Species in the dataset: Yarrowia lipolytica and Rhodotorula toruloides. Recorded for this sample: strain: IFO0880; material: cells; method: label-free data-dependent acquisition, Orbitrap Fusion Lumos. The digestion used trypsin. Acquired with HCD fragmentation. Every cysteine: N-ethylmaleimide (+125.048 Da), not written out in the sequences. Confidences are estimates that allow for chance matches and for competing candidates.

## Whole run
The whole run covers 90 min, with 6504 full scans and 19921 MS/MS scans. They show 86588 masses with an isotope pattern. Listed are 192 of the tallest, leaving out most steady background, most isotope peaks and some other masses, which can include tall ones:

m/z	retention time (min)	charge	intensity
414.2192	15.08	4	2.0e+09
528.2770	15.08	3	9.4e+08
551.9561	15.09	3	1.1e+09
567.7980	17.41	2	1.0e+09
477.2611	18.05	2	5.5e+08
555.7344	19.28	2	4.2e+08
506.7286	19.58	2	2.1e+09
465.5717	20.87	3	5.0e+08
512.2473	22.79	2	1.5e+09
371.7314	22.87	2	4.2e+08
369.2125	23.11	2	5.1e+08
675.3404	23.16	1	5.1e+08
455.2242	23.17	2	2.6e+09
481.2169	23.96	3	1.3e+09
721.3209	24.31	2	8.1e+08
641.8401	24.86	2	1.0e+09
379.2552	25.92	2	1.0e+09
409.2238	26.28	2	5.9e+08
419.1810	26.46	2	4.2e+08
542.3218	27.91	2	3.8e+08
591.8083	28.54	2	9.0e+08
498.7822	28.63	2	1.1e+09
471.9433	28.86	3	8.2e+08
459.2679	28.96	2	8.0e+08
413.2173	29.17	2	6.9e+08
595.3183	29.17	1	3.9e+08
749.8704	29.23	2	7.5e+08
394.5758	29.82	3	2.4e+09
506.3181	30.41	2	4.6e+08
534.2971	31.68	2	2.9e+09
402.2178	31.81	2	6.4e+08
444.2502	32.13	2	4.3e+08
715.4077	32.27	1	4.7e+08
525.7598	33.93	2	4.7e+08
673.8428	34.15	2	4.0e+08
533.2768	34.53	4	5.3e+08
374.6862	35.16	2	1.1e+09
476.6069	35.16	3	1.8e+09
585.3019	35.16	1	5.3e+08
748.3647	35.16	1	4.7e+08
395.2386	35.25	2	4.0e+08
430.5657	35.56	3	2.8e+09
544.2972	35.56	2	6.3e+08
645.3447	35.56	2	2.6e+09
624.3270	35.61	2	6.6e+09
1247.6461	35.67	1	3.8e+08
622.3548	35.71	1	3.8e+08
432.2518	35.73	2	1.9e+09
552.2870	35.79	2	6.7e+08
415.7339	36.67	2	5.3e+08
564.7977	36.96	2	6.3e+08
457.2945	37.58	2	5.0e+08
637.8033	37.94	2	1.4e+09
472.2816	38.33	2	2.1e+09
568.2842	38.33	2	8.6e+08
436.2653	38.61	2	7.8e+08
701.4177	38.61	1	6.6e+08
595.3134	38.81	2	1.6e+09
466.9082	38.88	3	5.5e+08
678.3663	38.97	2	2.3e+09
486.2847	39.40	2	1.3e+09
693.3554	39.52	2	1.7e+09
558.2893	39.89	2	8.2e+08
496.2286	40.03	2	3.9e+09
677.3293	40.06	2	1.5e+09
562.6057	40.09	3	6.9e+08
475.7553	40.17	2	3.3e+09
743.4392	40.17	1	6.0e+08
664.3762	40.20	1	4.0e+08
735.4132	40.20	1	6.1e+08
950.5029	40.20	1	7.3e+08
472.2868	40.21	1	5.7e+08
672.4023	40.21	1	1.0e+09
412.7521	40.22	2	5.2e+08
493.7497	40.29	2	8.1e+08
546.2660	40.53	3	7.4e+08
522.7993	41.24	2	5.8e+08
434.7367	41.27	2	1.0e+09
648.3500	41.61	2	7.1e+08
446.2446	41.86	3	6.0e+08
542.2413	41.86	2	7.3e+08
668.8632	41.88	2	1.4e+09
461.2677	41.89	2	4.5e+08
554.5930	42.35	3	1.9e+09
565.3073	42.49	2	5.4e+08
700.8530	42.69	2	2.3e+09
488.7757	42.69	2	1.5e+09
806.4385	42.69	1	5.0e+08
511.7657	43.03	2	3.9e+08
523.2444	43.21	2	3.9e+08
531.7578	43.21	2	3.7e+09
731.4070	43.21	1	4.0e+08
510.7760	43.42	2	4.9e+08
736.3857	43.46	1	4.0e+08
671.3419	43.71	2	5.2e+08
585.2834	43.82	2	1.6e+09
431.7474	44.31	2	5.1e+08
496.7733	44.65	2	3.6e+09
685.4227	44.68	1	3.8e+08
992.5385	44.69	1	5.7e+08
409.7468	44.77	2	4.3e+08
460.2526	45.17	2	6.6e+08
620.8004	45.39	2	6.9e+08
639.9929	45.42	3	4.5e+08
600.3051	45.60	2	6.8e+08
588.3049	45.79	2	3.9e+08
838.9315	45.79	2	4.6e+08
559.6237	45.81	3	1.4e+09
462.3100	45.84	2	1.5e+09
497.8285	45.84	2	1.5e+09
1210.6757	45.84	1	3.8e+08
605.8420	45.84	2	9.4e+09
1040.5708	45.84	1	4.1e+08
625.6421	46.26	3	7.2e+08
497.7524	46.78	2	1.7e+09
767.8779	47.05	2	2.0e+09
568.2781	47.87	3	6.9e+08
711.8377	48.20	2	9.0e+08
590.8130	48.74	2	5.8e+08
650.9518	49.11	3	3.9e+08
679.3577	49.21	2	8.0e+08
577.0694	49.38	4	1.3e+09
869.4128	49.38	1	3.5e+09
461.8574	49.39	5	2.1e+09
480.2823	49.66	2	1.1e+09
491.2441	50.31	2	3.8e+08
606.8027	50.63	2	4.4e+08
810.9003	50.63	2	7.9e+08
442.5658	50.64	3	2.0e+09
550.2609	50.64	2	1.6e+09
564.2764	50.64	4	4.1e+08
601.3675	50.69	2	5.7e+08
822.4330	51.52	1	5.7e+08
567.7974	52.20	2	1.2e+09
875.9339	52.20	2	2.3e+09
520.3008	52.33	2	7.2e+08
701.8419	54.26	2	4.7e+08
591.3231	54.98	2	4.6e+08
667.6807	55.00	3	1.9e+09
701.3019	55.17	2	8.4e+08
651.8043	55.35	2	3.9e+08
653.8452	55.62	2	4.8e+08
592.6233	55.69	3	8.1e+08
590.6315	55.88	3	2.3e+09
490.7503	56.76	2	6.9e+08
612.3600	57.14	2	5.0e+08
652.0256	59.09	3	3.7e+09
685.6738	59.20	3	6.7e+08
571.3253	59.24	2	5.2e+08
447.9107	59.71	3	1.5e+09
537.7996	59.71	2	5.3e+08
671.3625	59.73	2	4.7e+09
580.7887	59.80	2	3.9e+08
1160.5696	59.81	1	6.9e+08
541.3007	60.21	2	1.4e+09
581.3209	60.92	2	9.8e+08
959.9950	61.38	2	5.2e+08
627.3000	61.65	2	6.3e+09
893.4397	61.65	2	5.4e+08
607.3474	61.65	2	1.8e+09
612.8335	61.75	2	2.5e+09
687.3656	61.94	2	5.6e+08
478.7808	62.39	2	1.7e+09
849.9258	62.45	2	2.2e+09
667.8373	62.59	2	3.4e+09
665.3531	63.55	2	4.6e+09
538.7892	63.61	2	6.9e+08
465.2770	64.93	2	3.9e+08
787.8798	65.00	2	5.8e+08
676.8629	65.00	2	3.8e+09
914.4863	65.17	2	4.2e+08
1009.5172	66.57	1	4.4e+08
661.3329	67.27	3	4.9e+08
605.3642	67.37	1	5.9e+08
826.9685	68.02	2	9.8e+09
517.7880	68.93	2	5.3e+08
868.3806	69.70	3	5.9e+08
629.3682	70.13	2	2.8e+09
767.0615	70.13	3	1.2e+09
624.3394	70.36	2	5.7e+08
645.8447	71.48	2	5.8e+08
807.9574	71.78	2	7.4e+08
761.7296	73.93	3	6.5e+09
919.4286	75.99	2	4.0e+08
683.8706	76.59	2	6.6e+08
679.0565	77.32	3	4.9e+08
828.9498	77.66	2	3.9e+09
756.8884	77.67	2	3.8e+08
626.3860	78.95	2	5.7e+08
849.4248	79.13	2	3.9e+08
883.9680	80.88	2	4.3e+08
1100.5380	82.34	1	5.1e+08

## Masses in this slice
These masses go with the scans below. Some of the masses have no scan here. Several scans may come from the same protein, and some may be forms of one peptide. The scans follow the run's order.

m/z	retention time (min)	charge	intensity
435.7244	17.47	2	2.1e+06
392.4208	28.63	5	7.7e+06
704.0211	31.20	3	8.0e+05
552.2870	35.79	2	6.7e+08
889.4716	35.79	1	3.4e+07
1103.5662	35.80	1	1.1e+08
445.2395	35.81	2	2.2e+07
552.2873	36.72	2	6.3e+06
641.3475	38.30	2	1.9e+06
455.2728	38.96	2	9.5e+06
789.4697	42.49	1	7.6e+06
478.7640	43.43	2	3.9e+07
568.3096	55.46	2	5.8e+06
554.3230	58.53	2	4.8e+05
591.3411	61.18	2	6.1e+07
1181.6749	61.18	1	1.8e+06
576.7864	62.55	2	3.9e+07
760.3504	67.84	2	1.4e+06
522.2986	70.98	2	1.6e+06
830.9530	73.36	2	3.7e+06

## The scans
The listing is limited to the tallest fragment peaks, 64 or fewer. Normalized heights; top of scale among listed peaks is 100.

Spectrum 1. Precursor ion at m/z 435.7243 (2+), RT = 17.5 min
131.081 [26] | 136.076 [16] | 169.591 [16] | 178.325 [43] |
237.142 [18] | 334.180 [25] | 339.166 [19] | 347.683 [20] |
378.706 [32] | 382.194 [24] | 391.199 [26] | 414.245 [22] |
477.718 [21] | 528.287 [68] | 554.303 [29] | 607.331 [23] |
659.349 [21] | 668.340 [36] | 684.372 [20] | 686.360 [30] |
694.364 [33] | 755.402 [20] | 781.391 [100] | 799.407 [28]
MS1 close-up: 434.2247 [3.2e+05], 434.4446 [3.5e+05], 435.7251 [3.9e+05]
Sequences that fit: no confident match

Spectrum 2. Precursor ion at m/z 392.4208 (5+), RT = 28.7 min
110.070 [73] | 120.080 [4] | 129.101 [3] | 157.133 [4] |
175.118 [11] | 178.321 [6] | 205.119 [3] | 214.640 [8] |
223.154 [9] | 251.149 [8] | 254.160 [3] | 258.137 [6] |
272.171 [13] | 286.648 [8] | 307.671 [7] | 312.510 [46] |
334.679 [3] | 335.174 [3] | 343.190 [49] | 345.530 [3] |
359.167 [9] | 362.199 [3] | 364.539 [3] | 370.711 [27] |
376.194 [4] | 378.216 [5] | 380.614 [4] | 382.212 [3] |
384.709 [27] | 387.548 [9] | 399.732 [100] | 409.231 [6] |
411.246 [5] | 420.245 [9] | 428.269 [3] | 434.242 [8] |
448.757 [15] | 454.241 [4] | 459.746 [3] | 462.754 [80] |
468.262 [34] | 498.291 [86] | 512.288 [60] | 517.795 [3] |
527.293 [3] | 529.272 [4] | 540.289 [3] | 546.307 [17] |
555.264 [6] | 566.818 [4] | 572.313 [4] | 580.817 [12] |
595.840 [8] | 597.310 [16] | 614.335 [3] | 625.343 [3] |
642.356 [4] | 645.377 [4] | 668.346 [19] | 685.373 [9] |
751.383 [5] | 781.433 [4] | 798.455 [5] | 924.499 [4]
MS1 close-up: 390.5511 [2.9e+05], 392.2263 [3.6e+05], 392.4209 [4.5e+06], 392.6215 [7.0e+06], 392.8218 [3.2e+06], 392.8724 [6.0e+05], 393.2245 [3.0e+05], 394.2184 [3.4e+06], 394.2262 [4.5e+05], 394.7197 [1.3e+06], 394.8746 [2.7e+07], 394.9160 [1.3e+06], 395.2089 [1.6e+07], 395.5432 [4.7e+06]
Sequences that fit:
  RSDRGPVVGVHLAGERPR [high, 99%]
Fragment ions: Imm-H 110.070, y1 175.118, y3^2 214.640, internal HL-CO 223.154, internal HL 251.149, y2-H2O 254.160, b4^2 258.137, y2 272.171, b5^2 286.648, y5^2 307.671, y8^3 312.510, y6-NH3^2 334.679, b6^2 335.174, y6^2 343.190, y9^3 345.530, b3 359.167, y10^3 364.539, b7-NH3^2 376.194, b7^2 384.709, b11^3 387.548, y7^2 399.732, y3-NH3 411.246, y3 428.269, b8^2 434.242, b9-NH3^2 454.241, y8-NH3^2 459.746, b9^2 462.754, y8^2 468.262, b10^2 512.288, y9^2 517.795, y4-NH3 540.289, y10^2 546.307, b5-NH3 555.264, y16^3 572.313, b11^2 580.817, y11^2 595.840, y5-NH3 597.310, y5 614.335, y12^2 645.377, y6-NH3 668.346, y6 685.373, b7-NH3 751.383, y7-NH3 781.433, y7 798.455, b9 924.499

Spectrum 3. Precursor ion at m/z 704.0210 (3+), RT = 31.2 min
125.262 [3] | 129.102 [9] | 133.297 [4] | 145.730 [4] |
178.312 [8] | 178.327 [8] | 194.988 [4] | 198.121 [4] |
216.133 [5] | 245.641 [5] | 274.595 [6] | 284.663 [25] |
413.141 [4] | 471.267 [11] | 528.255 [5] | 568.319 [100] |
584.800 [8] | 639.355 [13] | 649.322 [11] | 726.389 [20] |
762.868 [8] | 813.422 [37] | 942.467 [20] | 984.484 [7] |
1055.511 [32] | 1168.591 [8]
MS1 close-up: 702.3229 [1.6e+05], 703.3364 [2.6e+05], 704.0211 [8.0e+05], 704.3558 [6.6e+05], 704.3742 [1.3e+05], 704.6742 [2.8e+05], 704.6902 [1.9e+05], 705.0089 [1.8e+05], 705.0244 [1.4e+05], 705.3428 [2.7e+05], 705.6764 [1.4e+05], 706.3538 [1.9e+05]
Sequences that fit:
  SKPAQSAAN(deam)GAALESSAPPAAGR [medium, 80%]
  SKPAQ(deam)SAANGAALESSAPPAAGR [very low, 5%]
Fragment ions, assuming the first: b2-H2O 198.121, b2 216.133, y6^2 284.663, y5 471.267, b12^2 528.255, y6 568.319, b13^2 584.800, y7 639.355, b14^2 649.322, y8 726.389, b17-H2O^2 762.868, y9 813.422, y10 942.467, b11 984.484, b12 1055.511, b13 1168.591

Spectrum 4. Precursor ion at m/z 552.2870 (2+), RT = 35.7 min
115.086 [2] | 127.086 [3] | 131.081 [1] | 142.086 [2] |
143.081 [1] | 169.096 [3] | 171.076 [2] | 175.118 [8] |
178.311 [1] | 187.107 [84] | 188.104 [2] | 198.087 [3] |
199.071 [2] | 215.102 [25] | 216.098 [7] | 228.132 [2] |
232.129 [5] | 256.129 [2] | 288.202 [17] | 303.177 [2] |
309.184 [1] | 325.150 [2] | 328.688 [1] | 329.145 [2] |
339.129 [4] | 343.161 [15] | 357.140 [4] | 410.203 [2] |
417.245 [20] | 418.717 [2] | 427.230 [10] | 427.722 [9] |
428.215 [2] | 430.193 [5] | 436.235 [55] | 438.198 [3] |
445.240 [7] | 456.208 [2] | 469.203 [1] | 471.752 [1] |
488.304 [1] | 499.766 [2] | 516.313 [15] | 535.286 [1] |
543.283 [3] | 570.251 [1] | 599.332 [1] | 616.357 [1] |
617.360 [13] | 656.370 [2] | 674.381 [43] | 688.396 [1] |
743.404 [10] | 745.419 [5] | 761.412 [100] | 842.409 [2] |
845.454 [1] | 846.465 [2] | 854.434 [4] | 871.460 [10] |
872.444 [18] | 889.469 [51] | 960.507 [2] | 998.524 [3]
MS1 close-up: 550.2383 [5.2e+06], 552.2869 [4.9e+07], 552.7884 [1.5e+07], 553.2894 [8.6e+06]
Sequences that fit:
  DVQSGTVELR [high, 99%]
Fragment ions: y1 175.118, a2 187.107, internal QS-CO 188.104, internal QS-H2O 198.087, b2 215.102, internal QS 216.098, internal VQ 228.132, y2 288.202, y5^2 309.184, b3-H2O 325.150, y6-H2O^2 328.688, b3 343.161, y3 417.245, b4 430.193, y8-H2O^2 436.235, y8^2 445.240, b5-H2O 469.203, y4 516.313, precursor-H2O^2 543.283, b6-H2O 570.251, y5 617.360, y6-H2O 656.370, y6 674.381, y7-H2O 743.404, y7 761.412, y8-H2O 871.460, y8-NH3 872.444, y8 889.469

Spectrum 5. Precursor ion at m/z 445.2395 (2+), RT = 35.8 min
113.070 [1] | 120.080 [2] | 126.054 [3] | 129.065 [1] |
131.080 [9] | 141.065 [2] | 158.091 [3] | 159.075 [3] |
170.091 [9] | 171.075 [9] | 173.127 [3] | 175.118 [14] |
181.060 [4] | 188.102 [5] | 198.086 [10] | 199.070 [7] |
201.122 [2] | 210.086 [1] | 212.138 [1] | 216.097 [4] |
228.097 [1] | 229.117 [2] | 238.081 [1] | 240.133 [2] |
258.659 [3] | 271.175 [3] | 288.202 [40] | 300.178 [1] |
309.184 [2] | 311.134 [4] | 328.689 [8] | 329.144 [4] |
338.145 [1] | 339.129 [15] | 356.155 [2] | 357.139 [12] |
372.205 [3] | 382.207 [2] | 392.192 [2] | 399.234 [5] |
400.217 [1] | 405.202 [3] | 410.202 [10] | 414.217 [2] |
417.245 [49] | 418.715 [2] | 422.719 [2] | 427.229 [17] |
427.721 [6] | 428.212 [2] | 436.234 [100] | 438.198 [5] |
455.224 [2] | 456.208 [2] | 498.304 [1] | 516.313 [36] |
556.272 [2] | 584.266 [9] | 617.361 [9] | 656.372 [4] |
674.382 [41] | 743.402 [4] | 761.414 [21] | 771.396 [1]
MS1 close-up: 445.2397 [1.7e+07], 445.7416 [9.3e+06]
Compared with scan 4, this peptide measures about 214.10 Da lighter. The two peak together, so the shorter may have broken off the longer in the ion source. The peaks in common include that scan's y1, y2, y3, y4, y5, y5^2, y6 and y7. Shifted by that mass: scan 4's b4 to 216.097 (b2 here).
Sequences that fit:
  QSGTVELR [high, 99%]
Fragment ions: internal GT-CO 131.080, internal GT-H2O 141.065, y1-NH3 158.091, internal GT 159.075, internal TV-CO 173.127, y1 175.118, a2 188.102, b2-H2O 198.086, b2-NH3 199.070, internal TV 201.122, b2 216.097, internal VE 229.117, y4^2 258.659, y2-NH3 271.175, y2 288.202, y5-H2O^2 300.178, y5^2 309.184, y6-H2O^2 328.689, b4-H2O 356.155, b4-NH3 357.139, y7-H2O^2 372.205, y3-H2O 399.234, y3-NH3 400.217, y3 417.245, precursor-H2O^2 436.234, b5-H2O 455.224, b5-NH3 456.208, y4-H2O 498.304, y4 516.313, b6-H2O 584.266, y5 617.361, y6-H2O 656.372, y6 674.382, y7-H2O 743.402, y7 761.414

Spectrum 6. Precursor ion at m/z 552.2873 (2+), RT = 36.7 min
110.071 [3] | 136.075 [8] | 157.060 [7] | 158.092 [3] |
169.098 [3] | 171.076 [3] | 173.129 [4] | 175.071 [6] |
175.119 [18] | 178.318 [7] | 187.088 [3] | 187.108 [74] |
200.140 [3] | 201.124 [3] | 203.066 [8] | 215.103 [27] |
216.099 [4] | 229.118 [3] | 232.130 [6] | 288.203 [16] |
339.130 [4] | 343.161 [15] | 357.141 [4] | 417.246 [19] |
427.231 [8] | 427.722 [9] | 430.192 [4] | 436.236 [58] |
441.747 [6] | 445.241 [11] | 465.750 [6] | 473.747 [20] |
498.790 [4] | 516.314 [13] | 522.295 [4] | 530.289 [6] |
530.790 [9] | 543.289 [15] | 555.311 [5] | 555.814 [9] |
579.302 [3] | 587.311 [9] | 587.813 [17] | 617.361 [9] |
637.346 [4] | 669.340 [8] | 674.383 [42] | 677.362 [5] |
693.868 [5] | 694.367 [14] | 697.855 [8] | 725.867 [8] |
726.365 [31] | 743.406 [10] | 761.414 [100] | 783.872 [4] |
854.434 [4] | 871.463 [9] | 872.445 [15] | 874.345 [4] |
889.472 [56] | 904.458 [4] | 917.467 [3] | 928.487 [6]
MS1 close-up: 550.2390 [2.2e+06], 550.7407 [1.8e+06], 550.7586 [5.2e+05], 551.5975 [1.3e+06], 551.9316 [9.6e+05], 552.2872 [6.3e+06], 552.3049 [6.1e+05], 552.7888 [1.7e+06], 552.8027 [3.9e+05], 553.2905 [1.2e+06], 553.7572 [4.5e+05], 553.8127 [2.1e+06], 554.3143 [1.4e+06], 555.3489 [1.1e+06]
The same precursor as scan 4. The peaks in common include scan 4's y2, y3, y4, y5, y6, y7, y8 and y8^2.
Sequences that fit:
  DVQSGTVELR [high, 99%]
Fragment ions: y1-NH3 158.092, internal TV-CO 173.129, y1 175.119, a2 187.108, internal TV 201.124, b2 215.103, internal QS 216.099, internal VE 229.118, y2 288.203, b3 343.161, y3 417.246, b4 430.192, y8-H2O^2 436.236, y8^2 445.241, y4 516.314, y5 617.361, y6 674.383, y7-H2O 743.406, y7 761.414, y8-H2O 871.463, y8-NH3 872.445, y8 889.472

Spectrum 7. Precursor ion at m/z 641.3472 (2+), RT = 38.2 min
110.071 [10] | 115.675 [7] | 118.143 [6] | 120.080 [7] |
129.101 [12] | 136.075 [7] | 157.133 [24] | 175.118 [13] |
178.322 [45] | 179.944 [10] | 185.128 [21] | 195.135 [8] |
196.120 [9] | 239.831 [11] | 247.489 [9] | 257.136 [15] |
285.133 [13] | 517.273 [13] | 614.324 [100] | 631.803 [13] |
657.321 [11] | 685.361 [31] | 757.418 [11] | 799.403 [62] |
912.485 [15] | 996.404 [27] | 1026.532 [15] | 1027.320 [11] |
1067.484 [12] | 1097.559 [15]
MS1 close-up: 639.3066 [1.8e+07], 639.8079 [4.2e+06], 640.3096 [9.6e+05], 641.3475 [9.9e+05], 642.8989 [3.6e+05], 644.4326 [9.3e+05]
Sequences that fit:
  AIANLNAPPSASR [high, 99%]
Fragment ions: a2 157.133, y1 175.118, b2 185.128, y5 517.273, y6 614.324, y7 685.361, y8 799.403, y9 912.485, y10 1026.532, y11 1097.559

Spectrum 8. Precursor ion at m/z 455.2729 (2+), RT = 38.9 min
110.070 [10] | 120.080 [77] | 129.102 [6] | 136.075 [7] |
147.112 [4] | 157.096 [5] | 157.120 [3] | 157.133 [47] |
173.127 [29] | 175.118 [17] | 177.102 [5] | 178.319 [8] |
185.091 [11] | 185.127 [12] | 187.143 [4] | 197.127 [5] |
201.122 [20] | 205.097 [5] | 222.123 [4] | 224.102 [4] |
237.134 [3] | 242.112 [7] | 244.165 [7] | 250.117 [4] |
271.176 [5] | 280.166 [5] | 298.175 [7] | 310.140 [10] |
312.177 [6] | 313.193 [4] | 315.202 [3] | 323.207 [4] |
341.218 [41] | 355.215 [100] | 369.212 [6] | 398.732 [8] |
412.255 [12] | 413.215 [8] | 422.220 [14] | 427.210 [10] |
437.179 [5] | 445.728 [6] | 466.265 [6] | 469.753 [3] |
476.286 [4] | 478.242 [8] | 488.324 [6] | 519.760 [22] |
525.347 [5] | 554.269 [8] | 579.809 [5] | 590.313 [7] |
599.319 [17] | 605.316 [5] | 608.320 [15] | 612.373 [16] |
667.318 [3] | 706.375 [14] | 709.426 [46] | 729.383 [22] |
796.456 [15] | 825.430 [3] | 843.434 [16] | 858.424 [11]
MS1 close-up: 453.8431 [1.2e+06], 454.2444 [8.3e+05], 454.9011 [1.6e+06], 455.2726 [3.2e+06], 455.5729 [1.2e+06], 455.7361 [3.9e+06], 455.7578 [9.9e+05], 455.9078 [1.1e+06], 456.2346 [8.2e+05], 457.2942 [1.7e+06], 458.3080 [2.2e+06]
Sequences that fit:
  ISPSLAPPK [high, 99%]
Fragment ions: y1-H2O 129.102, y1 147.112, a2 173.127, b2 201.122, y2 244.165, b3-H2O 280.166, b3 298.175, y3-H2O 323.207, y3 341.218, y7^2 355.215, internal PSLA 369.212, y8^2 398.732, y4 412.255, internal PSLAP 466.265, y5 525.347, y6 612.373, y7 709.426, y8 796.456

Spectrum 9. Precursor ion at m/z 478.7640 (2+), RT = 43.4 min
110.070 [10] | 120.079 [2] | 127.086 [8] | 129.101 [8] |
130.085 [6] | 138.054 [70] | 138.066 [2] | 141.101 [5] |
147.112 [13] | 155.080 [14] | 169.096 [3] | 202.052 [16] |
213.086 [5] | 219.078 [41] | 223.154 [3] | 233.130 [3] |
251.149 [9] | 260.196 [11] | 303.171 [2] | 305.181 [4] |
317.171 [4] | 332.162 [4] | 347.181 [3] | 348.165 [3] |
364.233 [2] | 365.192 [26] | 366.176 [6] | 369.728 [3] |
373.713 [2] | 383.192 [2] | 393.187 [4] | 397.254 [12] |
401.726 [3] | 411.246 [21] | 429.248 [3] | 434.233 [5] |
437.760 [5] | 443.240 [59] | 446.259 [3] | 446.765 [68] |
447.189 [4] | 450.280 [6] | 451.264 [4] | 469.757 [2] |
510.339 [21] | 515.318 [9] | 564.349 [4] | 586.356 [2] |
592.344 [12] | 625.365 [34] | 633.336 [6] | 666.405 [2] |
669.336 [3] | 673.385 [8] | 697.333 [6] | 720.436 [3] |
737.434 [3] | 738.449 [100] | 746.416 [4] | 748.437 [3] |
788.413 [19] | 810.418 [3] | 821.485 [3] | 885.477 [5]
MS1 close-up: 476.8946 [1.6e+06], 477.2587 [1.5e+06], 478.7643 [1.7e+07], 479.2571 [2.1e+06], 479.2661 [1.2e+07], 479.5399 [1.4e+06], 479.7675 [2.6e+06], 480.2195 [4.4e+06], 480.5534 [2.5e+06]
Sequences that fit:
  AM(ox)LDLHLK [high, 99%]
Fragment ions: Imm-H 110.070, y1-H2O 129.101, y1-NH3 130.085, y1 147.112, b2-CH4SO 155.080, b2 219.078, internal LH-CO 223.154, internal LH 251.149, y2 260.196, b3 332.162, internal LHL 364.233, internal DLH 366.176, y6^2 369.728, b4-CH4SO 383.192, y3 397.254, y7-CH4SO^2 411.246, y7-H2O^2 434.233, y7^2 443.240, precursor-CH4SO^2 446.765, b4 447.189, precursor-H2O^2 469.757, y4 510.339, y5 625.365, b6-CH4SO 633.336, a6 669.336, b6 697.333, y6-H2O 720.436, y6 738.449, b7-CH4SO 746.416, b7 810.418, y7-CH4SO 821.485, y7 885.477

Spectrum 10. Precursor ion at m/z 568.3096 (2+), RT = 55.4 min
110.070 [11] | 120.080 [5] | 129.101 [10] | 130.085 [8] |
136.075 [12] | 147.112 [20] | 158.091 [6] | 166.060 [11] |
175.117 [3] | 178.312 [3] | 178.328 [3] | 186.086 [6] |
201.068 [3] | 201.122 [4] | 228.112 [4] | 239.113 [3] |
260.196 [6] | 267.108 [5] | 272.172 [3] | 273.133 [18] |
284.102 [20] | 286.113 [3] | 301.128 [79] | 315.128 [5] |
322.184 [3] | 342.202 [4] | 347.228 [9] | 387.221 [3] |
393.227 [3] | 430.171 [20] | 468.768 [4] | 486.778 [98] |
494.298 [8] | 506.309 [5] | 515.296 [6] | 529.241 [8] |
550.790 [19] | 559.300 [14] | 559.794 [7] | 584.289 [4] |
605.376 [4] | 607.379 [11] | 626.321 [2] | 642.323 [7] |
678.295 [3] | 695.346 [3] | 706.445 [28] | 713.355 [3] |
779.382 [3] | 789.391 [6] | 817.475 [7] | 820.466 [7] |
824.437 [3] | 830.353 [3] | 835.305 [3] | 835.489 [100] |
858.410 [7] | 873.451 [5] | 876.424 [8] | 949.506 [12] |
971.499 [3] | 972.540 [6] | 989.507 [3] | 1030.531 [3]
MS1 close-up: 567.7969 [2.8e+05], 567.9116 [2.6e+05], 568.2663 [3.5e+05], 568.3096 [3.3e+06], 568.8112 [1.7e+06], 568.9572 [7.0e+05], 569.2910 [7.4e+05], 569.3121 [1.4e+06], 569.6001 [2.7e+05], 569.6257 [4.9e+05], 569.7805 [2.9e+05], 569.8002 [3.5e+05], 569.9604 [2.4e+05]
Sequences that fit:
  YHEVLFSLK [high, 99%]
Fragment ions: Imm-H 110.070, Imm-F 120.080, y1-H2O 129.101, y1-NH3 130.085, Imm-Y 136.075, y1 147.112, internal SL 201.122, internal HE-CO 239.113, y2 260.196, internal HE 267.108, a2 273.133, b2 301.128, internal EVL 342.202, y3 347.228, b3 430.171, y8^2 486.778, y4 494.298, b4 529.241, precursor-H2O^2 559.300, precursor-NH3^2 559.794, y5 607.379, b5 642.323, y6 706.445, b6 789.391, y7-H2O 817.475, y7 835.489, b7-H2O 858.410, b7 876.424, b8-H2O 971.499, y8 972.540, b8 989.507

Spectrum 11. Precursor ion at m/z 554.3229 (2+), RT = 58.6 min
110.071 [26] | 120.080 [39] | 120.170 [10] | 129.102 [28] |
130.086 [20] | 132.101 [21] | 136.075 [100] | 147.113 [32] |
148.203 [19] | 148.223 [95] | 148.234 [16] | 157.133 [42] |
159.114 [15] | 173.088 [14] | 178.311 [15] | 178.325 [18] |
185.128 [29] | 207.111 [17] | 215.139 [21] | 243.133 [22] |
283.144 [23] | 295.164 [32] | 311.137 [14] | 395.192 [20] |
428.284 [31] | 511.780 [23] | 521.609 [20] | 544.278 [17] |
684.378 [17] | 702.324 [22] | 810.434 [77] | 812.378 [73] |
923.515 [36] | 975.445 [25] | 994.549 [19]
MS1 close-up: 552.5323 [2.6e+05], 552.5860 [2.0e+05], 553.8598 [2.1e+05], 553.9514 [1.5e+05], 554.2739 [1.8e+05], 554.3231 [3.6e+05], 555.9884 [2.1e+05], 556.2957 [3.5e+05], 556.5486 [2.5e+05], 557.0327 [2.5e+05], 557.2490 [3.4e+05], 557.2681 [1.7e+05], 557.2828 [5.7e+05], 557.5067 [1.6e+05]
Sequences that fit: none found

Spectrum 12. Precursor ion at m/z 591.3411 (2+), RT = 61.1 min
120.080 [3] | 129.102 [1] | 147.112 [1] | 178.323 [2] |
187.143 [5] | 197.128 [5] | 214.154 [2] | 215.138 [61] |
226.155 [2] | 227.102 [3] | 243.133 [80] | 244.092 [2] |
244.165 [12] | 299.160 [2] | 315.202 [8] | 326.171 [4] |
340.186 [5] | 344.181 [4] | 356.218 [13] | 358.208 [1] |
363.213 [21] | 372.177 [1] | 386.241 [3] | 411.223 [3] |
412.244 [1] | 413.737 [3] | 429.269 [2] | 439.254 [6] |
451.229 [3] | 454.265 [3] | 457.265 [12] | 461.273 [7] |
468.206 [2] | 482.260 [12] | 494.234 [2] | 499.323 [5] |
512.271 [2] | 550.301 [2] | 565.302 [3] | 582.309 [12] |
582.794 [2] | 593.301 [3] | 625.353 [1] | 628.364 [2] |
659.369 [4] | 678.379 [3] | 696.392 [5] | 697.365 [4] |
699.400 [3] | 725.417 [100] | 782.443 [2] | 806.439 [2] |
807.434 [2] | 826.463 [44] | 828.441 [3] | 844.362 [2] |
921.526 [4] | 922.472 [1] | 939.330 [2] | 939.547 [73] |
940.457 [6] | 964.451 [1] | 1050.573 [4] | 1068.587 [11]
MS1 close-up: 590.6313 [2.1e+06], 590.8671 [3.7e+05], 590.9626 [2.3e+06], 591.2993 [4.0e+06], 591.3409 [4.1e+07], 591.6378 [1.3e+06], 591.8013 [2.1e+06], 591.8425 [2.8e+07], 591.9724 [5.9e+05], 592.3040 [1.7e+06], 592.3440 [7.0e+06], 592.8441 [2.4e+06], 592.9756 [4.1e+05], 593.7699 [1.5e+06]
Sequences that fit:
  LELTPELAAPK [high, 99%]
Fragment ions: y1-H2O 129.102, y1 147.112, a2 215.138, y2-H2O 226.155, internal PE 227.102, b2 243.133, y2 244.165, y3 315.202, internal ELT-H2O 326.171, internal PEL 340.186, internal ELT 344.181, b3 356.218, y7^2 363.213, y4 386.241, internal PELA 411.223, y8^2 413.737, a4 429.269, b4-H2O 439.254, b4 457.265, y9-H2O^2 461.273, internal PELAA 482.260, y5 499.323, y6 628.364, y7 725.417, y8 826.463, y9 939.547, y10-H2O 1050.573, y10 1068.587
Probably co-isolated: LHDQVQQDFGGLDGLK/3 at m/z 590.63, with b4 494.234, b5 593.301, y7 659.369, y8 806.439, b8 964.451

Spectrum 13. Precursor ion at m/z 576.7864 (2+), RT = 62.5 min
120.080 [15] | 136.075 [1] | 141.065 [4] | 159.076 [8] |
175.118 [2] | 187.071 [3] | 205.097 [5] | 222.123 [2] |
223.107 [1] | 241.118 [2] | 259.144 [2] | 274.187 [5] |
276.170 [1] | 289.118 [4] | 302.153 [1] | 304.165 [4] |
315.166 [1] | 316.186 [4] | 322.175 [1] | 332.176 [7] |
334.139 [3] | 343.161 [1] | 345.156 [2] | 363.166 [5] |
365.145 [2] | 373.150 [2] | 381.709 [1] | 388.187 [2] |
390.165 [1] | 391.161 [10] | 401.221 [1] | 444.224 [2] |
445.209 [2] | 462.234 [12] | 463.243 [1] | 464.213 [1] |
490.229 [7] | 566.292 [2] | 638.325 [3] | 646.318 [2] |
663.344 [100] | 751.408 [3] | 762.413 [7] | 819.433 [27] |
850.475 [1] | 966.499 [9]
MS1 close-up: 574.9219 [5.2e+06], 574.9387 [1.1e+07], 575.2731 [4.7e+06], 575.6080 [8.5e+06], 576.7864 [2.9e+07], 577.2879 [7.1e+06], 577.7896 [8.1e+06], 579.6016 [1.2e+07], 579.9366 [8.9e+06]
Sequences that fit:
  N(deam)AFGVPYEVR [high, 98%]
Fragment ions: Imm-F 120.080, Imm-Y 136.075, a2 159.076, y1 175.118, b2 187.071, internal FG 205.097, y2 274.187, internal FGV 304.165, y5^2 332.176, b3 334.139, a4 363.166, b4-H2O 373.150, y6^2 381.709, internal PYE 390.165, b4 391.161, internal FGVP 401.221, a5 462.234, b5 490.229, y4 566.292, y5-NH3 646.318, y5 663.344, y6 762.413, y7 819.433, y8 966.499

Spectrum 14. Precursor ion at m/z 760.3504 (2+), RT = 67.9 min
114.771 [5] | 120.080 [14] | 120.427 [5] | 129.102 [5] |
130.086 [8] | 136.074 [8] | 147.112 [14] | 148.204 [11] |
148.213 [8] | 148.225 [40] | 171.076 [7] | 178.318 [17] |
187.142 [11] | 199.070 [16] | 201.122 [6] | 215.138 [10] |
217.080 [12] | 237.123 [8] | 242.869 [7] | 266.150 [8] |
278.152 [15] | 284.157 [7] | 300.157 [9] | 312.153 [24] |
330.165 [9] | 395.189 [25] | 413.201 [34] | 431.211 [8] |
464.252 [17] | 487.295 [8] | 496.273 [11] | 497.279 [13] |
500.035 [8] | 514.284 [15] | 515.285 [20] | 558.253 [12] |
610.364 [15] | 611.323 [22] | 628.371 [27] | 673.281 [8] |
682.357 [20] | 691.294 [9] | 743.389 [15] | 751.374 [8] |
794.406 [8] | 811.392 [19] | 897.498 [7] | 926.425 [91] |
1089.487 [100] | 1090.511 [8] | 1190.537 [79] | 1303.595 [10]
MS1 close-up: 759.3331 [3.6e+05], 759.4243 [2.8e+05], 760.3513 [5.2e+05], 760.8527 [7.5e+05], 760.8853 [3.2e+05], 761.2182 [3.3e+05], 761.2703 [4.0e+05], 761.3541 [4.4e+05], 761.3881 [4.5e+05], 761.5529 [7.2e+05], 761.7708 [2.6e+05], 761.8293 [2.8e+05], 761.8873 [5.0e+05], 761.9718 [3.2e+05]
Sequences that fit:
  ESLTYDEAFSVMK [high, 99%]
Fragment ions: Imm-F 120.080, y1-H2O 129.102, y1-NH3 130.086, Imm-Y 136.074, y1 147.112, internal LT-CO 187.142, b2-H2O 199.070, internal SL 201.122, internal LT 215.138, b2 217.080, y2 278.152, b3-H2O 312.153, b3 330.165, b4-H2O 413.201, b4 431.211, y4 464.252, y5 611.323, y6 682.357, b6-H2O 691.294, y7 811.392, y8 926.425, y9 1089.487, y10 1190.537

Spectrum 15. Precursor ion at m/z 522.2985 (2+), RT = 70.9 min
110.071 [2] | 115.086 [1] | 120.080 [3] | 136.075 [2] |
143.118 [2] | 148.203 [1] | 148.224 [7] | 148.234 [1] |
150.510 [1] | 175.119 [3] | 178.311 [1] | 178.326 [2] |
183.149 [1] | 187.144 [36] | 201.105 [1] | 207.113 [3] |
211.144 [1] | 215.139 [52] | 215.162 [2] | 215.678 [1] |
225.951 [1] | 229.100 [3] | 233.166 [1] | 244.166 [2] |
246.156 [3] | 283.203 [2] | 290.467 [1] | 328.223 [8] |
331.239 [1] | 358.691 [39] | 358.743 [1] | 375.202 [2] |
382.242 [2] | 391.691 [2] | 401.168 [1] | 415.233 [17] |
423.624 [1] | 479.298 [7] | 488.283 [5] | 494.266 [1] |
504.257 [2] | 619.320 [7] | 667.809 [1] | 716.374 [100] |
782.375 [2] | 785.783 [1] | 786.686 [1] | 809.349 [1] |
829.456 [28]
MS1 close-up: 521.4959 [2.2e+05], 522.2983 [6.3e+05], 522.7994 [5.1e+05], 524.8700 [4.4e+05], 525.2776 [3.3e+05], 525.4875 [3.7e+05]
Sequences that fit:
  TLLPMLEAR [high, 99%]
Fragment ions: y1 175.119, internal LP-CO 183.149, a2 187.144, internal PM-CO 201.105, internal LP 211.144, b2 215.139, internal PM 229.100, y2 246.156, b3 328.223, y6^2 358.691, y3 375.202, y7^2 415.233, y4 488.283, y5 619.320, y6 716.374, y7 829.456

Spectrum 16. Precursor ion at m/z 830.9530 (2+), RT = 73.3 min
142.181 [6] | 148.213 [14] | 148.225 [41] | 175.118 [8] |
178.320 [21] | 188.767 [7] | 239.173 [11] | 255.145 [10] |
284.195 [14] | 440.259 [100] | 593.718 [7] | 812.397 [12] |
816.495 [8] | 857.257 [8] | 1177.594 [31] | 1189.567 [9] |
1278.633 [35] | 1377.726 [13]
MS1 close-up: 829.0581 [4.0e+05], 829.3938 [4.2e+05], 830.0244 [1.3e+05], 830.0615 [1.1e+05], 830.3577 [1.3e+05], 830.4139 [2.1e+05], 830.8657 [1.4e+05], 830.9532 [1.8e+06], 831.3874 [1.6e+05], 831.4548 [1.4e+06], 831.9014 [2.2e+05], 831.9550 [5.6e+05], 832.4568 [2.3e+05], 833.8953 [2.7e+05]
Sequences that fit:
  VAIVTGGNDGIGFITAR [fairly high, 90%]
Fragment ions: y1 175.118, b3 284.195, y12 1177.594, y13 1278.633

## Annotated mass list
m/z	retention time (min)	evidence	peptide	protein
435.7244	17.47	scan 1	no label	-
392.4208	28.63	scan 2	RSDRGPVVGVHLAGERPR	Proteophosphoglycan 5 (A0A0K3CMB9)
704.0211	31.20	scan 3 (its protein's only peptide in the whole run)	SKPAQSAAN(deam)GAALESSAPPAAGR (site uncertain)	Uncharacterized protein (A0A0K3C995) (rests on one peptide)
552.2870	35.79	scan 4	DVQSGTVELR	Eukaryotic translation initiation factor 3 subunit F (A0A061AGY6)
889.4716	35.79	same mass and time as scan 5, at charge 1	QSGTVELR	Eukaryotic translation initiation factor 3 subunit F (A0A061AGY6)
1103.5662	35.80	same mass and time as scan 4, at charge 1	DVQSGTVELR	Eukaryotic translation initiation factor 3 subunit F (A0A061AGY6)
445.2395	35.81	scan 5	QSGTVELR	Eukaryotic translation initiation factor 3 subunit F (A0A061AGY6)
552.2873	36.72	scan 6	DVQSGTVELR	Eukaryotic translation initiation factor 3 subunit F (A0A061AGY6)
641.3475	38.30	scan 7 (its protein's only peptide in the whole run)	AIANLNAPPSASR	BY PROTMAP: gi|472584962|gb|EMS22537.1| Bestrophin/UPF0187 family protein [Rhodosporidium toruloides NP11] gi|647400902|emb|CDR46757.1| RHTO0S13e01112g1_1 [Rhodosporidium toruloides] (A0A0K3CR88) (rests on one peptide)
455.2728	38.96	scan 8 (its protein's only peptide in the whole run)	ISPSLAPPK	Uncharacterized protein (A0A0K3C995) (rests on one peptide)
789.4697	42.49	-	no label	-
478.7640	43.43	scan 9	AM(ox)LDLHLK	Eukaryotic translation initiation factor 3 subunit F (A0A061AGY6)
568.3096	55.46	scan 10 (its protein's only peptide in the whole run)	YHEVLFSLK	RHTO0S04e03862g1_1 (A0A061ANX8) (rests on one peptide)
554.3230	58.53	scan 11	no label	-
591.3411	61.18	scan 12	LELTPELAAPK	Proteophosphoglycan 5 (A0A0K3CMB9)
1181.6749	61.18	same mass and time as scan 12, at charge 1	LELTPELAAPK	Proteophosphoglycan 5 (A0A0K3CMB9)
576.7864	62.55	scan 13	N(deam)AFGVPYEVR	Eukaryotic translation initiation factor 3 subunit F (A0A061AGY6)
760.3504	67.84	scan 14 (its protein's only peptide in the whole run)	ESLTYDEAFSVMK	L-lactate dehydrogenase (cytochrome) (A0A511K7S7) (rests on one peptide)
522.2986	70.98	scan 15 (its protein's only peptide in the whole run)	TLLPMLEAR	RHTO0S02e12904g1_1 (A0A061AI75) (rests on one peptide)
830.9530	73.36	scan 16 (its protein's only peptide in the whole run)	VAIVTGGNDGIGFITAR	Short-chain dehydrogenase/reductase SDR family protein (A0A0K3CFI6) (rests on one peptide)

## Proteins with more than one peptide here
- Scans 2 and 12: 2 peptides of Proteophosphoglycan 5 (FGENESH: predicted gene_12.139, A0A0K3CMB9). These scans cover residues 348-365 and 465-475 of its 574 residues.
- Scans 3 and 8: 2 peptides of Uncharacterized protein (FGENESH: predicted gene_2.483, A0A0K3C995). These scans cover residues 794-816 and 967-975 of its 1086 residues.
- Scans 4, 5, 6, 9 and 13: 4 peptides of Eukaryotic translation initiation factor 3 subunit F (RHTO0S_02e01442g, A0A061AGY6). These scans cover residues 56-75 and 89-96 of its 324 residues.